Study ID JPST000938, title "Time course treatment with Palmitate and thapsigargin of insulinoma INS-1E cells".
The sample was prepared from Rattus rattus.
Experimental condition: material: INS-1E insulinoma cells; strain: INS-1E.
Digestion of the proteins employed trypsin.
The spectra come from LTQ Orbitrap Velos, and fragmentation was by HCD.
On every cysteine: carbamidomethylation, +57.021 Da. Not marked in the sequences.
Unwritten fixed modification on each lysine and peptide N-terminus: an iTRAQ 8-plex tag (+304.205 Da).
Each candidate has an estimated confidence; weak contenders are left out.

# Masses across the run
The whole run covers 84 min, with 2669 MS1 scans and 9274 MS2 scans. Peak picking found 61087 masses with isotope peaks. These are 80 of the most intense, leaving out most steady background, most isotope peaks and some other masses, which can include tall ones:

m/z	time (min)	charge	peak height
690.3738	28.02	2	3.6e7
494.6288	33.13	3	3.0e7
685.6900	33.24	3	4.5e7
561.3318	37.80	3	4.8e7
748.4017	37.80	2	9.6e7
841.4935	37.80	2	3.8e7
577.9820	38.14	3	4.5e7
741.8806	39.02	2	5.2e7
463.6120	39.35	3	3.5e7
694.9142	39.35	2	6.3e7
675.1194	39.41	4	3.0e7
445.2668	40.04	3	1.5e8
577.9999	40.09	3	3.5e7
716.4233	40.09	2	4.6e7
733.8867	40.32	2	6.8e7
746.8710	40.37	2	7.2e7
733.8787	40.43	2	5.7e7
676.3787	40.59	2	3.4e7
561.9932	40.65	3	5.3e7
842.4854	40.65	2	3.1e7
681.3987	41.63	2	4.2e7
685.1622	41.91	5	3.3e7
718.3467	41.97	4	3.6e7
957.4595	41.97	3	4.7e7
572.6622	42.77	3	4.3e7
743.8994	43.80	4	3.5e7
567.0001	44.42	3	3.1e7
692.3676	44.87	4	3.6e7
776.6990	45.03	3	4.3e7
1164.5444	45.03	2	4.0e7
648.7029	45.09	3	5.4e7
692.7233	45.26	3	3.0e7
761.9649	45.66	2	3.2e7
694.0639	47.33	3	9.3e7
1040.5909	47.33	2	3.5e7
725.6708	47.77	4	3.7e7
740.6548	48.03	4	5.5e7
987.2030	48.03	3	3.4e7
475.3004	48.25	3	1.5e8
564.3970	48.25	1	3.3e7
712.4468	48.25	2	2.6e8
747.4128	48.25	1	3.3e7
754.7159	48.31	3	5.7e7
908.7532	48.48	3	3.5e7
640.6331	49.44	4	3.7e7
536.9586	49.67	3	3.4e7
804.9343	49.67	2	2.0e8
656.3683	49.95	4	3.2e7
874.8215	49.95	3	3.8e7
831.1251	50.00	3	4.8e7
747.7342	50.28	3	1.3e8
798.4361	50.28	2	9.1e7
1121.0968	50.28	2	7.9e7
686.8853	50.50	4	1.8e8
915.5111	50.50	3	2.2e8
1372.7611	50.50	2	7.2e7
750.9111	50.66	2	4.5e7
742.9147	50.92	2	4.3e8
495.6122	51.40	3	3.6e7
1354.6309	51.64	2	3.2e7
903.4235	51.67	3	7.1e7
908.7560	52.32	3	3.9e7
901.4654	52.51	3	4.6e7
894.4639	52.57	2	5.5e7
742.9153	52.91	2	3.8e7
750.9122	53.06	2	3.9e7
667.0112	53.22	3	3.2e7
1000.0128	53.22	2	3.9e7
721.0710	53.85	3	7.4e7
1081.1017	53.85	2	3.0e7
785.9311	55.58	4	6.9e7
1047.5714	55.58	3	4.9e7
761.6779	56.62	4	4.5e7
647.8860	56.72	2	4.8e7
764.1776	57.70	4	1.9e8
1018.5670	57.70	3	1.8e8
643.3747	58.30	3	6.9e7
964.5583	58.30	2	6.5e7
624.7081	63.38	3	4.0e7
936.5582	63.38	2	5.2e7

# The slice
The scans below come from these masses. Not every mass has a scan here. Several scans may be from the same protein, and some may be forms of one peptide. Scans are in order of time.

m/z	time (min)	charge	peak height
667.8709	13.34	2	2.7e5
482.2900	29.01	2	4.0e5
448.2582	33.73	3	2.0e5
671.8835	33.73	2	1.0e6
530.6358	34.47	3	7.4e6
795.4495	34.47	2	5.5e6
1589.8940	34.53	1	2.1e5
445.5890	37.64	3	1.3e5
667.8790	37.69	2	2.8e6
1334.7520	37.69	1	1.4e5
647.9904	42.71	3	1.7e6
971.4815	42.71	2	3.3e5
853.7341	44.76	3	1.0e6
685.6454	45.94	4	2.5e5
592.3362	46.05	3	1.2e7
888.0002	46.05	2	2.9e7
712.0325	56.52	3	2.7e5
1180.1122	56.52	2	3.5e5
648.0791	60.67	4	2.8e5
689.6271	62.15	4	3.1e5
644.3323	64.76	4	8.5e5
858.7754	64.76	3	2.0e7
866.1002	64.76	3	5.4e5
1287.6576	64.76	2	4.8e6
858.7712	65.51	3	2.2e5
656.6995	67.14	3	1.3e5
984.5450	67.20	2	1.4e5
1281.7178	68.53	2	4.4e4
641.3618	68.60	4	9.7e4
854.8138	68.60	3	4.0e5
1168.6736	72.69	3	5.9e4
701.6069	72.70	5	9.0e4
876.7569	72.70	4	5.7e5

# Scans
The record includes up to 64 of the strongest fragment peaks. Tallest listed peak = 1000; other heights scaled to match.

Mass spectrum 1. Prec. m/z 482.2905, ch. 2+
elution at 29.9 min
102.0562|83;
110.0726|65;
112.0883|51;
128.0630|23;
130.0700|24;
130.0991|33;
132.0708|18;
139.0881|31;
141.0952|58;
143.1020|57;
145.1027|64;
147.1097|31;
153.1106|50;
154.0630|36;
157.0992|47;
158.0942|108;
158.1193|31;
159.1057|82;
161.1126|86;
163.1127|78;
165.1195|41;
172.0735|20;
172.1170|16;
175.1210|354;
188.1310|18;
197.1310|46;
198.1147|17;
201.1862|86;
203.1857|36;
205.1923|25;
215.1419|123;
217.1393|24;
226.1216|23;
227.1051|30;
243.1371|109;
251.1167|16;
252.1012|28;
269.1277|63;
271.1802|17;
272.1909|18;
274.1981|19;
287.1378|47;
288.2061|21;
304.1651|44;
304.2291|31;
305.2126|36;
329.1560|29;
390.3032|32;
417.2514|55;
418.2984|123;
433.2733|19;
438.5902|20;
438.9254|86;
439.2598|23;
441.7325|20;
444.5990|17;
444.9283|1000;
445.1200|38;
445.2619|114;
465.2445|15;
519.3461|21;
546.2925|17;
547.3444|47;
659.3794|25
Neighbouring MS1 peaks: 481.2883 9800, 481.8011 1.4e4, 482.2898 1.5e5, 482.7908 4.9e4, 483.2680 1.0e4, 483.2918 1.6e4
Peptide: no reliable match

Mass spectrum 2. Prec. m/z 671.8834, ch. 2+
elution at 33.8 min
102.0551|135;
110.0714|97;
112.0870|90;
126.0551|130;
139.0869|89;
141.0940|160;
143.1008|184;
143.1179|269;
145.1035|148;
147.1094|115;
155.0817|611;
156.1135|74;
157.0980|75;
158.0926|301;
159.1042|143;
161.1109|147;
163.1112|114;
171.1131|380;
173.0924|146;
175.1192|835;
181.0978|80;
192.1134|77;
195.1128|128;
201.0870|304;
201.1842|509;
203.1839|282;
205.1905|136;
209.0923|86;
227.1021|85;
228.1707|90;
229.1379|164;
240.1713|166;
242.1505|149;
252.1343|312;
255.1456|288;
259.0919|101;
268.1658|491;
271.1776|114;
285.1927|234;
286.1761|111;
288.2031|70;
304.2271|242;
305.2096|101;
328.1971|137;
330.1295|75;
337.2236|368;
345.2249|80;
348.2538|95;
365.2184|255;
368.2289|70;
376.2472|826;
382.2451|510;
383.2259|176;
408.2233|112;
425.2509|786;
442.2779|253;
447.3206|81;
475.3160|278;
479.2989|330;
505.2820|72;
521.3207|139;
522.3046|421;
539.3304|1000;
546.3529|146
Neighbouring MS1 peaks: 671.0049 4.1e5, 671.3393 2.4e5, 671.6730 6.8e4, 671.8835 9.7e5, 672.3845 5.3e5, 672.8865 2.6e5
Peptide: AVAEEPPGLR
Reliability: 99%
Not ruled out: nothing close
Protein: ATP-binding cassette sub-family F member 1 (Abcf1, Q6MG08, Rattus norvegicus)
Fragment matches: 102.0551: immonium E; 112.0870: immonium R-NH3; 158.0926: y1-NH3; 175.1192: y1; 252.1343: internal PPG; 268.1658: internal PGL; 271.1776: y2-NH3; 288.2031: y2; 305.2096: intact tag; 328.1971: y3-NH3; 330.1295: internal AEE; 345.2249: y3; 348.2538: a1; 365.2184: internal PPGL; 376.2472: b1; 425.2509: y4-NH3; 442.2779: y4; 447.3206: a2; 475.3160: b2; 522.3046: y5-NH3; 539.3304: y5; 546.3529: b3

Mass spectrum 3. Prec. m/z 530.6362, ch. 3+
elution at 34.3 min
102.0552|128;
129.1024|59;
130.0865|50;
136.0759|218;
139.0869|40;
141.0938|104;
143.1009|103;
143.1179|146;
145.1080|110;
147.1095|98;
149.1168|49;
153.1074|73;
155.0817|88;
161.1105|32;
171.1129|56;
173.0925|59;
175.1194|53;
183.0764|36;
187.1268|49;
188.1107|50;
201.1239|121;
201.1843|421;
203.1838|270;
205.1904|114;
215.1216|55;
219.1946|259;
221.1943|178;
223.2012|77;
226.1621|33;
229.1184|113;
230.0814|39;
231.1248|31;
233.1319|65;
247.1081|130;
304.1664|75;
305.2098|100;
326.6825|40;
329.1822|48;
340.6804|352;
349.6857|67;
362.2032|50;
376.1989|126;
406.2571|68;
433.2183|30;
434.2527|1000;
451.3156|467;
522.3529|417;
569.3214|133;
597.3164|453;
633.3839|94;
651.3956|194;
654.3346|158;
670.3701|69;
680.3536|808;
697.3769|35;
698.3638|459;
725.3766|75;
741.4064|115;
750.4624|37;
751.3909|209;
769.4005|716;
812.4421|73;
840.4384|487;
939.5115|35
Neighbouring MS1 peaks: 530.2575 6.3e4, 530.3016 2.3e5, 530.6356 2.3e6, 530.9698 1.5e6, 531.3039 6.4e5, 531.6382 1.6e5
Peptide: EYTAAVEAK
Reliability: 99%
Not ruled out: nothing close
Protein: Prohibitin-2 (Phb2, Q5XIH7, Rattus norvegicus)
Fragment matches: 102.0552: immonium E; 136.0759: immonium Y; 143.1179: internal AV-CO; 155.0817: internal TA-H2O; 171.1129: internal AV; 173.0925: internal TA; 201.1239: internal VE-CO; 226.1621: y1++; 229.1184: internal VE; 305.2098: intact tag; 406.2571: a1; 434.2527: b1; 451.3156: y1; 522.3529: y2; 569.3214: a2; 597.3164: b2; 633.3839: y3-H2O; 651.3956: y3; 670.3701: a3; 680.3536: b3-H2O; 698.3638: b3; 741.4064: a4; 750.4624: y4; 751.3909: b4-H2O; 769.4005: b4; 812.4421: a5; 840.4384: b5; 939.5115: b6

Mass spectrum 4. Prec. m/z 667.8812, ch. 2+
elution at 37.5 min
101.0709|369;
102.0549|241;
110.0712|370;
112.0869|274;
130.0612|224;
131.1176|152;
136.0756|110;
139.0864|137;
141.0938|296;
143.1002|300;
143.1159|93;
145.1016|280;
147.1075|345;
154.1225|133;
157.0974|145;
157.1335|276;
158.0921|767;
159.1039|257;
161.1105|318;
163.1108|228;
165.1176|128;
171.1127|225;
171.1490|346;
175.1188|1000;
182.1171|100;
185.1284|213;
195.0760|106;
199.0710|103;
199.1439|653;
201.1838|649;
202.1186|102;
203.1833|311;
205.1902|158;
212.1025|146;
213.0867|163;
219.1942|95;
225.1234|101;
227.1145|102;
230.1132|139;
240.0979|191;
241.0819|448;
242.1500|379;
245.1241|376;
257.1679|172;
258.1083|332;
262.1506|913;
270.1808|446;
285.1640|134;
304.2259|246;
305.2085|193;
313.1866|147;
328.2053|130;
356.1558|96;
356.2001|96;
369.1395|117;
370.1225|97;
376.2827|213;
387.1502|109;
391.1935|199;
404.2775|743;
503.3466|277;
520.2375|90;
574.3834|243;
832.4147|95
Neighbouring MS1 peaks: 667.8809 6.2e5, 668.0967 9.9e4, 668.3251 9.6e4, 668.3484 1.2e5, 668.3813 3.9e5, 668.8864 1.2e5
Peptide: VVALQEESR
Reliability: 99%
Not ruled out: nothing close
Protein: GRIP and coiled-coil domain-containing protein 2 (Gcc2, D3ZZL9, Rattus norvegicus)
Fragment matches: 101.0709: immonium Q; 102.0549: immonium E; 112.0869: immonium R-NH3; 158.0921: y1-NH3; 175.1188: y1; 245.1241: y2-NH3; 262.1506: y2; 305.2085: intact tag; 313.1866: internal ALQ; 369.1395: internal QEE-H2O; 376.2827: a1; 387.1502: internal QEE; 391.1935: y3; 404.2775: b1; 503.3466: b2; 520.2375: y4; 574.3834: b3; 832.4147: y7

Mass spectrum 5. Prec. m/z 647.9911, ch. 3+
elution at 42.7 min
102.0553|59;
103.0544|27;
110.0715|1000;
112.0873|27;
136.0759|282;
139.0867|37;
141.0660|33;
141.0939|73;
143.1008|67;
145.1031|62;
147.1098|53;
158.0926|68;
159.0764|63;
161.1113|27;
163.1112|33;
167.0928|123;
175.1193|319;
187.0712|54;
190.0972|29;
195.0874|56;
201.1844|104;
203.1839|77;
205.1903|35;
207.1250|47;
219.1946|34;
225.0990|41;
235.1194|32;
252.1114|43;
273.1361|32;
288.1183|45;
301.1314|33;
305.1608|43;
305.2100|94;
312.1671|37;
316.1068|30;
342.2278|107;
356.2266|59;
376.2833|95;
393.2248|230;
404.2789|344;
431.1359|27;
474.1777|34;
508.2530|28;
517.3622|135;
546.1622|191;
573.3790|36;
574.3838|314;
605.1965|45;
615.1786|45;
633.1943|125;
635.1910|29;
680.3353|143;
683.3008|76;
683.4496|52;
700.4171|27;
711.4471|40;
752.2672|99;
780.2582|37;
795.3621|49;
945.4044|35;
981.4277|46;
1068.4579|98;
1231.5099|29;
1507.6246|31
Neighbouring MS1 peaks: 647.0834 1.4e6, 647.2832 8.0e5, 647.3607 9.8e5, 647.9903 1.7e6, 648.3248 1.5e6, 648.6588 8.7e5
Peptide: VIGHYSGEDATDAFR
Reliability: 99%
Not ruled out: nothing close
Protein: Acyl-CoA 6-desaturase (Fads2, Q9Z122, Rattus norvegicus)
Fragment matches: 102.0553: immonium E; 110.0715: immonium H; 112.0873: immonium R-NH3; 136.0759: immonium Y; 158.0926: y1-NH3; 159.0764: internal GE-CO; 167.0928: internal GH-CO; 175.1193: y1; 187.0712: internal GE; 195.0874: internal GH; 273.1361: internal HY-CO; 288.1183: internal DAT; 301.1314: internal HY; 305.2100: intact tag; 356.2266: b4++; 376.2833: a1; 393.2248: y3; 404.2789: b1; 508.2530: y4; 517.3622: b2; 574.3838: b3; 680.3353: y6; 683.4496: a4; 711.4471: b4; 795.3621: y7; 981.4277: y9; 1068.4579: y10; 1231.5099: y11

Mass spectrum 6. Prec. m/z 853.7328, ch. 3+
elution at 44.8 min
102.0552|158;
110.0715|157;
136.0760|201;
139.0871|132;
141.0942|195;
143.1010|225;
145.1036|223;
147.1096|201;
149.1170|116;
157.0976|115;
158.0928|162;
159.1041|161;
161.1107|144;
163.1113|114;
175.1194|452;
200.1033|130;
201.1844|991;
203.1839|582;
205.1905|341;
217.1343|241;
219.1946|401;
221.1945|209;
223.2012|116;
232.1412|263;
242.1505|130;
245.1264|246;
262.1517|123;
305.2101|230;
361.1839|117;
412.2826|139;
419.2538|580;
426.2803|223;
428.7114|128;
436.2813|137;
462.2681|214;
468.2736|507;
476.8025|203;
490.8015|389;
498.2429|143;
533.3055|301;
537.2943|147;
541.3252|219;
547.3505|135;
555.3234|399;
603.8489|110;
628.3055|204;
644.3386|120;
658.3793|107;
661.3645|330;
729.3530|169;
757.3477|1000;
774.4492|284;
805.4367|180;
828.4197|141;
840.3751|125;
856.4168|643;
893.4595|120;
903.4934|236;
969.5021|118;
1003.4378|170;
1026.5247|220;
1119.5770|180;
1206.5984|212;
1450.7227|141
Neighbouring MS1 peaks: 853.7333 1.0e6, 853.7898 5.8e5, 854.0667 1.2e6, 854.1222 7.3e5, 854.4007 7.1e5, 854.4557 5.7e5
Peptide: YCEVLGAAATTDYNNNHEGR
Reliability: 99%
Not ruled out: nothing close
Protein: Large proline-rich protein BAG6 (Bag6, Q6MG49, Rattus norvegicus)
Fragment matches: 102.0552: immonium E; 110.0715: immonium H; 136.0760: immonium Y; 158.0928: y1-NH3; 175.1194: y1; 200.1033: internal GAA; 232.1412: y2; 242.1505: internal LGA; 305.2101: intact tag; 361.1839: y3; 468.2736: b1; 498.2429: y4; 628.3055: b2; 729.3530: a3; 757.3477: b3; 828.4197: a4; 840.3751: y7; 856.4168: b4; 969.5021: b5; 1003.4378: y8; 1026.5247: b6

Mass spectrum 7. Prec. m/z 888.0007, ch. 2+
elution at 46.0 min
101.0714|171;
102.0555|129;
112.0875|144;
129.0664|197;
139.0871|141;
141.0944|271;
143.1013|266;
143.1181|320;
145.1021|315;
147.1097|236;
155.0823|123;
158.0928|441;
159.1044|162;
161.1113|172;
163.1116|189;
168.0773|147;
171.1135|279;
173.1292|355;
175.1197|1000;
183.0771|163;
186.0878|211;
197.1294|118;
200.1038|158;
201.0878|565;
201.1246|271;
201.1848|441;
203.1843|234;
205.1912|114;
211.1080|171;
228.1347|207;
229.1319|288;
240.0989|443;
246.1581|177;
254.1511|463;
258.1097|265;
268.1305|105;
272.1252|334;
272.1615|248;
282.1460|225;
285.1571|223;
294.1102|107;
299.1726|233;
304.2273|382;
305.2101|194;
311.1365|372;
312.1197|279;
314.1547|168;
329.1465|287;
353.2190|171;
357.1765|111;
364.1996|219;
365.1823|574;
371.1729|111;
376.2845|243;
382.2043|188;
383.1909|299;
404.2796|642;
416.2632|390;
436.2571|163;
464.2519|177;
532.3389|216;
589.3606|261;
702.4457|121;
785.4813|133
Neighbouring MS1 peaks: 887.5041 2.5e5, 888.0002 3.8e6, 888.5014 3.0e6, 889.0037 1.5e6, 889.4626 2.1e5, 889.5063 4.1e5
Peptide: VQGLTVEQAEAVAR
Reliability: 99%
Not ruled out: nothing close
Protein: Cytoplasmic dynein 1 heavy chain 1 (Dync1h1, P38650, Rattus norvegicus)
Fragment matches: 101.0714: immonium Q; 102.0555: immonium E; 112.0875: immonium R-NH3; 158.0928: y1-NH3; 175.1197: y1; 229.1319: y2-NH3; 246.1581: y2; 254.1511: internal GLT-H2O; 272.1252: internal AEA; 272.1615: internal GLT; 299.1726: internal QGL; 305.2101: intact tag; 311.1365: internal EQA-H2O; 329.1465: internal EQA; 357.1765: internal VEQ; 376.2845: a1; 404.2796: b1; 416.2632: y4; 532.3389: b2; 589.3606: b3; 702.4457: b4; 785.4813: b5-H2O

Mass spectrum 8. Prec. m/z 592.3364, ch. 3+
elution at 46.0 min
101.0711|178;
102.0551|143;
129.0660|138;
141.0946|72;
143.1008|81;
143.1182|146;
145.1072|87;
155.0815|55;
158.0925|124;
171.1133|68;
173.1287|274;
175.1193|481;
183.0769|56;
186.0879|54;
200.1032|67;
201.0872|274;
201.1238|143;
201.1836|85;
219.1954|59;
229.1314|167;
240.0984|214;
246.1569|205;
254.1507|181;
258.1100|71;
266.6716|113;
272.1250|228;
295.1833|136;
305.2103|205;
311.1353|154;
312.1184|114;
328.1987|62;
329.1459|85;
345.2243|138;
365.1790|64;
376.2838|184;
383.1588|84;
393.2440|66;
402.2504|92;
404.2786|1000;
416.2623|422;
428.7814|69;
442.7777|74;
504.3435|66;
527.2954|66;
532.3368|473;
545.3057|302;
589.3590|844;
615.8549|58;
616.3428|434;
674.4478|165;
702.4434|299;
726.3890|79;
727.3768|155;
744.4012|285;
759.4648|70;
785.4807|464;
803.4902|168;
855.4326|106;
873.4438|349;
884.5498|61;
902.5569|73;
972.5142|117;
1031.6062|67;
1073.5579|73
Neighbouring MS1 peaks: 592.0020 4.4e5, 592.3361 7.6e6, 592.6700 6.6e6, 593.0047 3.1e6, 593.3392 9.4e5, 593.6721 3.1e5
Same neutral mass as scan 7, at another charge and at about the same time. Shared peaks include scan 7's b1, b2, b3, b4, y1, y2 and y4.
Peptide: VQGLTVEQAEAVAR
Reliability: 99%
Not ruled out: nothing close
Protein: Cytoplasmic dynein 1 heavy chain 1 (Dync1h1, P38650, Rattus norvegicus)
Fragment matches: 101.0711: immonium Q; 102.0551: immonium E; 143.1182: internal GL-CO; 158.0925: y1-NH3; 171.1133: internal GL; 173.1287: internal TV-CO; 175.1193: y1; 183.0769: internal AE-H2O; 186.0879: internal QG; 200.1032: internal QA; 201.0872: internal AE; 201.1238: internal TV; 229.1314: y2-NH3; 240.0984: internal EQ-H2O; 246.1569: y2; 258.1100: internal EQ; 272.1250: internal AEA; 305.2103: intact tag; 311.1353: internal EQA-H2O; 328.1987: y3-NH3; 329.1459: internal EQA; 345.2243: y3; 376.2838: a1; 404.2786: b1; 416.2623: y4; 504.3435: a2; 527.2954: y5-H2O; 532.3368: b2; 545.3057: y5; 589.3590: b3; 616.3428: y6; 674.4478: a4; 702.4434: b4; 726.3890: y7-H2O; 727.3768: y7-NH3; 744.4012: y7; 785.4807: b5-H2O; 803.4902: b5; 855.4326: y8-H2O; 873.4438: y8; 884.5498: b6-H2O; 902.5569: b6; 972.5142: y9; 1031.6062: b7; 1073.5579: y10

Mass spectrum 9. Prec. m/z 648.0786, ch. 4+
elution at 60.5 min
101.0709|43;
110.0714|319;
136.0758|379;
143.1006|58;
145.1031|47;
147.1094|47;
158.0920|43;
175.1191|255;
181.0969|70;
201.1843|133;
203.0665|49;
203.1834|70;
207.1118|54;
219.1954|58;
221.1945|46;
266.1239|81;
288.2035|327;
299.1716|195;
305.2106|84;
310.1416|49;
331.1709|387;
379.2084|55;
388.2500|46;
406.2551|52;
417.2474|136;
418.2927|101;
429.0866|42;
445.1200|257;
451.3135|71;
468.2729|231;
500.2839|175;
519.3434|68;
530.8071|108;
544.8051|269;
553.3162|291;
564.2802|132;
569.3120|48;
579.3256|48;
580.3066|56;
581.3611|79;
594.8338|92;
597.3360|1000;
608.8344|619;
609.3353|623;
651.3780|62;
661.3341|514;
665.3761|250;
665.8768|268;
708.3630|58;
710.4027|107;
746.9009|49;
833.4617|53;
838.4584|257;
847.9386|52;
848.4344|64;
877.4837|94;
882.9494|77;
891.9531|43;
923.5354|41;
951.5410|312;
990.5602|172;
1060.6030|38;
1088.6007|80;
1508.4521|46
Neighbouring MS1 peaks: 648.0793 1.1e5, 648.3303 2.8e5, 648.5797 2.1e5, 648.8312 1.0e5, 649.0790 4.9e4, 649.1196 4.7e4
Peptide: YLEQLHQLYSDSFPM(ox)ELR
Reliability: 99%
Not ruled out: nothing close
Protein: Signal transducer and activator of transcription 3 (Stat3, P52631, Rattus norvegicus)
Fragment matches: 101.0709: immonium Q; 110.0714: immonium H; 136.0758: immonium Y; 158.0920: y1-NH3; 175.1191: y1; 203.0665: internal SD; 266.1239: internal HQ; 288.2035: y2; 299.1716: y5-CH4SO++; 305.2106: intact tag; 331.1709: y5++; 379.2084: internal QLH; 417.2474: y3; 468.2729: b1; 500.2839: y4-CH4SO; 544.8051: b6++; 564.2802: y4; 581.3611: b2; 597.3360: y5-CH4SO; 608.8344: b7++; 609.3353: b7++ isotope; 661.3341: y5; 665.3761: b8++; 665.8768: b8++ isotope; 710.4027: b3; 746.9009: b9++; 838.4584: b4; 847.9386: b11++; 848.4344: b11++ isotope; 882.9494: b12-NH3++; 951.5410: b5; 1060.6030: a6; 1088.6007: b6

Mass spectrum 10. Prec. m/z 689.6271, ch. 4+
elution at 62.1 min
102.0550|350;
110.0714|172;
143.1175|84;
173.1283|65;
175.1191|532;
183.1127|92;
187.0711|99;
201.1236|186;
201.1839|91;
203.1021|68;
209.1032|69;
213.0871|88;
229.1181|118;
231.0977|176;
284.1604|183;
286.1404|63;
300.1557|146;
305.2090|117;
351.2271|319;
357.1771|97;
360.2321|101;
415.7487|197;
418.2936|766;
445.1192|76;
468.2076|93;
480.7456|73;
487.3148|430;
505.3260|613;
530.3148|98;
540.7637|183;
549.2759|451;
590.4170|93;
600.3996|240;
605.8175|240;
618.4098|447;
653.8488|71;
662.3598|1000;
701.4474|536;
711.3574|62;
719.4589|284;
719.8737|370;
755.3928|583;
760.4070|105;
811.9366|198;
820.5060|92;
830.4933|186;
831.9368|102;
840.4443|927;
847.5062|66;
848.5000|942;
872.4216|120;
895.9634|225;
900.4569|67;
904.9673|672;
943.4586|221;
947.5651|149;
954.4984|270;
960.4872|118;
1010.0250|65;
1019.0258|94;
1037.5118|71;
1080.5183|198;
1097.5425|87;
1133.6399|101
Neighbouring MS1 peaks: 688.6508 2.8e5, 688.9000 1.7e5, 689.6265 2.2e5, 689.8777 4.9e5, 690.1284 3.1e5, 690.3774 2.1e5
Peptide: LSLTEVEGLADLIHAETEAQRR
Reliability: 99%
Not ruled out: nothing close
Protein: 5-taurinomethyluridine-[tRNA] synthase subunit GTPB3, mitochondrial (Gtpbp3, Q5PQQ1, Rattus norvegicus)
Fragment matches: 102.0550: immonium E; 110.0714: immonium H; 173.1283: internal SL-CO; 175.1191: y1; 183.1127: internal SL-H2O; 187.0711: internal EG; 201.1236: internal SL; 203.1021: internal TE-CO; 209.1032: internal HA; 213.0871: internal TE-H2O; 229.1181: internal EV; 231.0977: internal TE; 286.1404: internal VEG; 300.1557: internal EGL; 305.2090: intact tag; 357.1771: internal GLAD; 418.2936: b1; 480.7456: y8++; 487.3148: b2-H2O; 505.3260: b2; 530.3148: y4; 540.7637: y9-NH3++; 549.2759: y9++; 590.4170: a3; 600.3996: b3-H2O; 605.8175: y10++; 618.4098: b3; 653.8488: y11-NH3++; 662.3598: y11++; 701.4474: b4-H2O; 711.3574: y12-NH3++; 719.4589: b4; 719.8737: y12++; 755.3928: y13++; 760.4070: y6; 811.9366: y14++; 820.5060: a5; 830.4933: b5-H2O; 831.9368: y15-NH3++; 840.4443: y15++; 848.5000: b5; 872.4216: y7-NH3; 895.9634: y16-H2O++; 904.9673: y16++; 943.4586: y8-NH3; 947.5651: b6; 954.4984: y17++; 960.4872: y8; 1010.0250: y18-H2O++; 1019.0258: y18++; 1080.5183: y9-NH3; 1097.5425: y9; 1133.6399: b8

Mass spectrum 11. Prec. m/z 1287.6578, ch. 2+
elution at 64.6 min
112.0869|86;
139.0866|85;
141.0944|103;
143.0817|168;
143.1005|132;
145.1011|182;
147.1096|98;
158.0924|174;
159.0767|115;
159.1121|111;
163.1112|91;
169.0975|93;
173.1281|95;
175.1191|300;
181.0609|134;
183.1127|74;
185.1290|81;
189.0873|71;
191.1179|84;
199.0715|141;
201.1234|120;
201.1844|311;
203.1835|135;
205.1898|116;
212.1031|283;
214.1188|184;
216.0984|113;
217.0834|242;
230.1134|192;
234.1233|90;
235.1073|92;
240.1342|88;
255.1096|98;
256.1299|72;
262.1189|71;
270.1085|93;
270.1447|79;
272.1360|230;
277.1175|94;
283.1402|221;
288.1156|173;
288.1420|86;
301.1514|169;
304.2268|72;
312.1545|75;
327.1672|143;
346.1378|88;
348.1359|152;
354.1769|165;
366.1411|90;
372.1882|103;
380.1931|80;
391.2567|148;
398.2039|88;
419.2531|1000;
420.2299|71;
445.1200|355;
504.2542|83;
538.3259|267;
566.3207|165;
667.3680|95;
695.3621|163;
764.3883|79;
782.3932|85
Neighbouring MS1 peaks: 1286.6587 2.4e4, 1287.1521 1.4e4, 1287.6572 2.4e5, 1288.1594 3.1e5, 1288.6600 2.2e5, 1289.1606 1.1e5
Peptide: NFESLSEAFSVASAAAALSQNR
Reliability: 90%
Not ruled out: nothing close
Protein: Dolichyl-diphosphooligosaccharide--protein glycosyltransferase subunit 2 (Rpn2, P25235, Rattus norvegicus)
Fragment matches: 112.0869: immonium R-NH3; 158.0924: y1-NH3; 175.1191: y1; 212.1031: internal ASA-H2O; 214.1188: internal AAA; 230.1134: internal ASA; 270.1085: internal SEA-H2O; 272.1360: y2-NH3; 288.1156: internal SEA; 301.1514: internal ASAA; 391.2567: a1; 419.2531: b1; 504.2542: y4; 538.3259: a2; 566.3207: b2; 667.3680: a3; 695.3621: b3; 764.3883: b4-H2O; 782.3932: b4

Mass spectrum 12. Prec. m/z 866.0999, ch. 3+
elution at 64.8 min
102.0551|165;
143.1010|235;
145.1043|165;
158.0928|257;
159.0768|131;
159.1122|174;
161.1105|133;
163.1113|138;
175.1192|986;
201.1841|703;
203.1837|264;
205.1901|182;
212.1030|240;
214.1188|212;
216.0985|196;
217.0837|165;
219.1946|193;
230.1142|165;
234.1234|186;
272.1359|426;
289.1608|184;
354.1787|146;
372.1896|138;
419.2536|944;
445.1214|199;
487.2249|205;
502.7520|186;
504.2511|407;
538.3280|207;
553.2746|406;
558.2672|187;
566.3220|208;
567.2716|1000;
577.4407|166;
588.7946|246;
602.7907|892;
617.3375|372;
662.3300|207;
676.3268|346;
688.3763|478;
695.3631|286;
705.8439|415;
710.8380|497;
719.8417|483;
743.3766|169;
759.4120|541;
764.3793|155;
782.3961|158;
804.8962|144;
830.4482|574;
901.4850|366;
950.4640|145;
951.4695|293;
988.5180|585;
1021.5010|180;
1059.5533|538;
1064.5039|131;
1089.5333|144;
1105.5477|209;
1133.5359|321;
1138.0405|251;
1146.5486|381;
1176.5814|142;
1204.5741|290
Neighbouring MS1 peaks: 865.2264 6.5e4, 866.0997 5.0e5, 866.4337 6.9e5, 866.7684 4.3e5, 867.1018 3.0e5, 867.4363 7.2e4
Compared with scan 11, the neutral mass is about 21.98 Da heavier. The peaks in common include scan 11's b1, b2, b3, b4, y1 and y4.
Peptide: NFESLSEAFSVASAAAALSQNR plus a sodium ion in place of a proton (+21.982 Da), site not determined
Reliability: 90%
Not ruled out: nothing close
Protein: Dolichyl-diphosphooligosaccharide--protein glycosyltransferase subunit 2 (Rpn2, P25235, Rattus norvegicus)
Fragment matches: 102.0551: immonium E; 158.0928: y1-NH3; 159.0768: internal AS; 175.1192: y1; 212.1030: internal ASA-H2O; 214.1188: internal AAA; 216.0985: internal SQ; 217.0837: internal ES; 230.1142: internal ASA; 272.1359: y2-NH3; 289.1608: y2; 419.2536: b1; 487.2249: y4-NH3; 504.2511: y4; 538.3280: a2; 566.3220: b2; 617.3375: y5; 688.3763: y6; 695.3631: b3; 759.4120: y7; 764.3793: b4-H2O; 782.3961: b4; 830.4482: y8; 901.4850: y9; 951.4695: y19++; 988.5180: y10; 1059.5533: y11; 1089.5333: y21++; 1105.5477: a7; 1133.5359: b7; 1176.5814: a8; 1204.5741: b8

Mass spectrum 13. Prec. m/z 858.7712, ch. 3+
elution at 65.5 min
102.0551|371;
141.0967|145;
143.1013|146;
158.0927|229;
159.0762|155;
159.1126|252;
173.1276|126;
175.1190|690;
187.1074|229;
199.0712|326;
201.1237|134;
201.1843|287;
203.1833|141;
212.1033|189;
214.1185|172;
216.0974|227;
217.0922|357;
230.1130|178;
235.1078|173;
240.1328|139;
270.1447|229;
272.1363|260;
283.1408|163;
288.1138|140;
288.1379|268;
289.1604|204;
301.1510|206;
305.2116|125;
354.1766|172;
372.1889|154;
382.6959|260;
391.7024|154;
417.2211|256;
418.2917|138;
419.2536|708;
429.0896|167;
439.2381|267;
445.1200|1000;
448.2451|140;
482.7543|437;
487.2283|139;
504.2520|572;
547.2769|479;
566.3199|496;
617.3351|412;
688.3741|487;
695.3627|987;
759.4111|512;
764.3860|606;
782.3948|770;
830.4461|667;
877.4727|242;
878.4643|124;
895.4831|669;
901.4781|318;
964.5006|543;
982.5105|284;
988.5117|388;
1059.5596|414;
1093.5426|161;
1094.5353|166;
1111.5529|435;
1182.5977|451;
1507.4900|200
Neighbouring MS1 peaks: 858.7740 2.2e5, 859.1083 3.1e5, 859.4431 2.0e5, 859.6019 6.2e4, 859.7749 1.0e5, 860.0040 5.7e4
Same neutral mass as scan 11, in a different charge state. The peaks in common include scan 11's b1, b2, b3, b4, y1 and y4.
Peptide: NFESLSEAFSVASAAAALSQNR
Reliability: 99%
Not ruled out: nothing close
Protein: Dolichyl-diphosphooligosaccharide--protein glycosyltransferase subunit 2 (Rpn2, P25235, Rattus norvegicus)
Fragment matches: 102.0551: immonium E; 158.0927: y1-NH3; 159.0762: internal AS; 159.1126: internal SV-CO; 173.1276: internal SL-CO; 175.1190: y1; 187.1074: internal SV; 201.1237: internal SL; 212.1033: internal ASA-H2O; 214.1185: internal AAA; 216.0974: internal SQ; 217.0922: internal FS-H2O; 230.1130: internal ASA; 235.1078: internal FS; 272.1363: y2-NH3; 288.1138: internal SEA; 289.1604: y2; 301.1510: internal ASAA; 305.2116: intact tag; 417.2211: y3; 419.2536: b1; 487.2283: y4-NH3; 504.2520: y4; 566.3199: b2; 617.3351: y5; 688.3741: y6; 695.3627: b3; 759.4111: y7; 764.3860: b4-H2O; 782.3948: b4; 830.4461: y8; 877.4727: b5-H2O; 878.4643: b5-NH3; 895.4831: b5; 901.4781: y9; 964.5006: b6-H2O; 982.5105: b6; 988.5117: y10; 1059.5596: y11; 1093.5426: b7-H2O; 1094.5353: b7-NH3; 1111.5529: b7; 1182.5977: b8

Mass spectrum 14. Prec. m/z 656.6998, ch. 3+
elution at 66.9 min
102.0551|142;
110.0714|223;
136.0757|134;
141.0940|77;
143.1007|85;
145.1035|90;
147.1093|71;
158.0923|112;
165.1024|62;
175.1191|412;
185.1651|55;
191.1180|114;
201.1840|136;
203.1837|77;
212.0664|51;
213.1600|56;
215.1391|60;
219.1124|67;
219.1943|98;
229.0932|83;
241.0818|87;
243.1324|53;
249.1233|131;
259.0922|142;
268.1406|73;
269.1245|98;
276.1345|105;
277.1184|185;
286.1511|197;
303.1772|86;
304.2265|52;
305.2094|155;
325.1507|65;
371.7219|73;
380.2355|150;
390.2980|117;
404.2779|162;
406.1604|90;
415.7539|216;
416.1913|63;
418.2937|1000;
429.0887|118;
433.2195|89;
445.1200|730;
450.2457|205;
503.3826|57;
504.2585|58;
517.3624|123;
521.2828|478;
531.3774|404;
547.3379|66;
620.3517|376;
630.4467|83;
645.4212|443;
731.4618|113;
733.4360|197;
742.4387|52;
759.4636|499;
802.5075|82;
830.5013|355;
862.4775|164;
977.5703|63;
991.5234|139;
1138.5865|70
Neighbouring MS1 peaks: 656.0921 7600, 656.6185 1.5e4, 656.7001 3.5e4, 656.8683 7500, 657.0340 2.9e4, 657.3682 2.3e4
Peptide: LLNNAFEELVAFQR
Reliability: 99%
Not ruled out: nothing close
Protein: DNA replication licensing factor MCM3 (Mcm3, D3ZFP4, Rattus norvegicus)
Fragment matches: 102.0551: immonium E; 158.0923: y1-NH3; 175.1191: y1; 185.1651: internal LV-CO; 191.1180: internal AF-CO; 213.1600: internal LV; 215.1391: internal EL-CO; 219.1124: internal AF; 229.0932: internal NN; 241.0818: internal EE-H2O; 243.1324: internal EL; 249.1233: internal FE-CO; 259.0922: internal EE; 276.1345: internal FQ; 277.1184: internal FE; 286.1511: y2-NH3; 303.1772: y2; 305.2094: intact tag; 390.2980: a1; 406.1604: internal FEE; 418.2937: b1; 433.2195: y3-NH3; 450.2457: y3; 503.3826: a2; 504.2585: y4-NH3; 521.2828: y4; 531.3774: b2; 620.3517: y5; 645.4212: b3; 731.4618: a4; 733.4360: y6; 742.4387: b4-NH3; 759.4636: b4; 802.5075: a5; 830.5013: b5; 862.4775: y7; 977.5703: b6; 991.5234: y8; 1138.5865: y9

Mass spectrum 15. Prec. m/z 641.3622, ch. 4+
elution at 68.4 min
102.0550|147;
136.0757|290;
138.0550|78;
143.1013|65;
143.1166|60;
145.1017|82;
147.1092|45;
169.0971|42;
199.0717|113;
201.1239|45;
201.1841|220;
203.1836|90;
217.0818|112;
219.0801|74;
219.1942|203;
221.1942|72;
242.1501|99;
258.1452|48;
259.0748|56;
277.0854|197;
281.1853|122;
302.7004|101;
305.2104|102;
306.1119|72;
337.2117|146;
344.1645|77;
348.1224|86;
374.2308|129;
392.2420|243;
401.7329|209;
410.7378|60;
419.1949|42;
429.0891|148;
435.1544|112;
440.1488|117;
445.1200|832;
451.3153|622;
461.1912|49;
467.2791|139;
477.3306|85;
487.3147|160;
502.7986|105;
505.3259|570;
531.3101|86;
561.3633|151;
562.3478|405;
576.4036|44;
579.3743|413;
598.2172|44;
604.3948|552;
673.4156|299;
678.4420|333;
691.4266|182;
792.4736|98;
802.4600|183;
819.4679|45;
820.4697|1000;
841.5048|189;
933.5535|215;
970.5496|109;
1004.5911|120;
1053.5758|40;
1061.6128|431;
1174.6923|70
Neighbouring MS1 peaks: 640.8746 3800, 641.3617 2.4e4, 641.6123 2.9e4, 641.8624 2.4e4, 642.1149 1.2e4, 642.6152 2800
Peptide: SIVSELAGLLSAM(ox)EYVQK
Reliability: 99%
Not ruled out: nothing close
Protein: Signal transducer and activator of transcription 3 (Stat3, P52631, Rattus norvegicus)
Fragment matches: 102.0550: immonium E; 136.0757: immonium Y; 199.0717: internal SE-H2O; 201.1239: internal LS; 217.0818: internal SE; 219.0801: internal AM(ox); 242.1501: internal LAG; 259.0748: internal M(ox)E-H2O; 277.0854: internal M(ox)E; 305.2104: intact tag; 306.1119: internal SAM(ox); 348.1224: internal AM(ox)E; 392.2420: b1; 419.1949: internal LSAM(ox); 435.1544: internal SAM(ox)E; 440.1488: internal M(ox)EY; 451.3153: y1; 477.3306: a2; 487.3147: b2-H2O; 505.3259: b2; 561.3633: y2-H2O; 562.3478: y2-NH3; 576.4036: a3; 579.3743: y2; 604.3948: b3; 673.4156: b4-H2O; 678.4420: y3; 691.4266: b4; 792.4736: a5; 802.4600: b5-H2O; 820.4697: b5; 841.5048: y4; 933.5535: b6; 970.5496: y5; 1004.5911: b7; 1053.5758: y6-CH4SO; 1061.6128: b8; 1174.6923: b9

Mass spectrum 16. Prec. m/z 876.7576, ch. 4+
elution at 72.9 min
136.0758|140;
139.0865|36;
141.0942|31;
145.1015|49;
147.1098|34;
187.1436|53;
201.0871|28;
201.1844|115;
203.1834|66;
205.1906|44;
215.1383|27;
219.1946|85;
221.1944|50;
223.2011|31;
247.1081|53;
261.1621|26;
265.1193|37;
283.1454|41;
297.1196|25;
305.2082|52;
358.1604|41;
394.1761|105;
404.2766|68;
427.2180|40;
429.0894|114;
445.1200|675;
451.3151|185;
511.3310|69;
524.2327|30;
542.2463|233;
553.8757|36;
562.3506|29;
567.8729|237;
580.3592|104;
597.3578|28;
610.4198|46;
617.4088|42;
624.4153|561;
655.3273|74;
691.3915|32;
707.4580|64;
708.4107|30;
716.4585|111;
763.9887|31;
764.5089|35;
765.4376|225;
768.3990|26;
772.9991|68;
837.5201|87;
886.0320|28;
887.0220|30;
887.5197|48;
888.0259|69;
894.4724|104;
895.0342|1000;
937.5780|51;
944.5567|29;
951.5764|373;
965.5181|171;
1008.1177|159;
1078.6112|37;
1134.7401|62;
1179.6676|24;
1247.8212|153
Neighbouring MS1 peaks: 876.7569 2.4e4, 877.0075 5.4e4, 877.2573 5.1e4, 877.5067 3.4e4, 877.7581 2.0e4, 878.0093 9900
Peptide: VKQGLLPSLEDLLFYTIAEGQEK
Reliability: 99%
Not ruled out: nothing close
Protein: Glutaminase kidney isoform, mitochondrial (Gls, P13264, Rattus norvegicus)
Fragment matches: 136.0758: immonium Y; 187.1436: internal TI-CO; 201.0871: internal AE; 215.1383: internal TI; 247.1081: internal YT-H2O; 261.1621: internal LF; 265.1193: internal YT; 305.2082: intact tag; 358.1604: internal LED; 404.2766: b1; 427.2180: internal PSLE; 451.3151: y1; 511.3310: b4++; 542.2463: internal PSLED; 562.3506: y2-H2O; 567.8729: b5++; 580.3592: y2; 624.4153: b6++; 655.3273: internal PSLEDL; 691.3915: y3-NH3; 707.4580: b8-H2O++; 708.4107: y3; 716.4585: b8++; 763.9887: b9-H2O++; 765.4376: y4; 772.9991: b9++; 837.5201: b10++; 886.0320: b11-H2O++; 894.4724: y5; 895.0342: b11++; 951.5764: b12++; 965.5181: y6; 1008.1177: b13++; 1078.6112: y7; 1134.7401: b5; 1247.8212: b6

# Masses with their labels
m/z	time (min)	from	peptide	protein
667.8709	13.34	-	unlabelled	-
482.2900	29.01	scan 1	unlabelled	-
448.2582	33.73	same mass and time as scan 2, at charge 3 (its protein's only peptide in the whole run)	AVAEEPPGLR	Abcf1 (rests on one peptide)
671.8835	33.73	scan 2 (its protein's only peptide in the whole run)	AVAEEPPGLR	Abcf1 (rests on one peptide)
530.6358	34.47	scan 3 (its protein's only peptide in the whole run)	EYTAAVEAK	Phb2 (rests on one peptide)
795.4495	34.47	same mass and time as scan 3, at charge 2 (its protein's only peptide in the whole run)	EYTAAVEAK	Phb2 (rests on one peptide)
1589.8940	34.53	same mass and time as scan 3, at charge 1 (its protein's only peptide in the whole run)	EYTAAVEAK	Phb2 (rests on one peptide)
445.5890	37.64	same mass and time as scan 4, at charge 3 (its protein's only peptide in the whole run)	VVALQEESR	Gcc2 (rests on one peptide)
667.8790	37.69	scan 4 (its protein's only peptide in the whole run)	VVALQEESR	Gcc2 (rests on one peptide)
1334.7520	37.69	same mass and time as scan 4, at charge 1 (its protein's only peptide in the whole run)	VVALQEESR	Gcc2 (rests on one peptide)
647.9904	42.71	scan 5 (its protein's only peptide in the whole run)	VIGHYSGEDATDAFR	Fads2 (rests on one peptide)
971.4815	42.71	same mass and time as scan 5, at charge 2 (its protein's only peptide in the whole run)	VIGHYSGEDATDAFR	Fads2 (rests on one peptide)
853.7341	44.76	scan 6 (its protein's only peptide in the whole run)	YCEVLGAAATTDYNNNHEGR	Bag6 (rests on one peptide)
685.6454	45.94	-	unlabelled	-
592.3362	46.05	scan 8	VQGLTVEQAEAVAR	Dync1h1
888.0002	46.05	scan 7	VQGLTVEQAEAVAR	Dync1h1
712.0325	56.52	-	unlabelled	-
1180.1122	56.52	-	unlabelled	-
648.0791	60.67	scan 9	YLEQLHQLYSDSFPM(ox)ELR	Stat3
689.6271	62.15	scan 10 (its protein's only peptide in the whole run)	LSLTEVEGLADLIHAETEAQRR	Gtpbp3 (rests on one peptide)
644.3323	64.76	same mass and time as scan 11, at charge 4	NFESLSEAFSVASAAAALSQNR	Rpn2
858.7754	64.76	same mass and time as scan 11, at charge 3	NFESLSEAFSVASAAAALSQNR	Rpn2
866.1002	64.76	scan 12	NFESLSEAFSVASAAAALSQNR, carrying a sodium ion in place of a proton (+21.982 Da) at an undetermined site	Rpn2
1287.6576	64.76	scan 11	NFESLSEAFSVASAAAALSQNR	Rpn2
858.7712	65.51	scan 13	NFESLSEAFSVASAAAALSQNR	Rpn2
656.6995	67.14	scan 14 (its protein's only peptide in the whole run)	LLNNAFEELVAFQR	Mcm3 (rests on one peptide)
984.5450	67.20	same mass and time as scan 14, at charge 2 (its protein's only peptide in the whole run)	LLNNAFEELVAFQR	Mcm3 (rests on one peptide)
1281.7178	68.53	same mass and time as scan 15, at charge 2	SIVSELAGLLSAM(ox)EYVQK	Stat3
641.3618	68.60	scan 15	SIVSELAGLLSAM(ox)EYVQK	Stat3
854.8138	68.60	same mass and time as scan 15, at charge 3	SIVSELAGLLSAM(ox)EYVQK	Stat3
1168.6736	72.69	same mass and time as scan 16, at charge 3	VKQGLLPSLEDLLFYTIAEGQEK	Gls
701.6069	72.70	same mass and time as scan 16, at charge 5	VKQGLLPSLEDLLFYTIAEGQEK	Gls
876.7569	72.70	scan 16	VKQGLLPSLEDLLFYTIAEGQEK	Gls

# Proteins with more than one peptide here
- Scans 9 and 15: 2 peptides of Signal transducer and activator of transcription 3 (Stat3, P52631, Rattus norvegicus). These scans cover residues 14-31 and 216-233 of its 770 residues.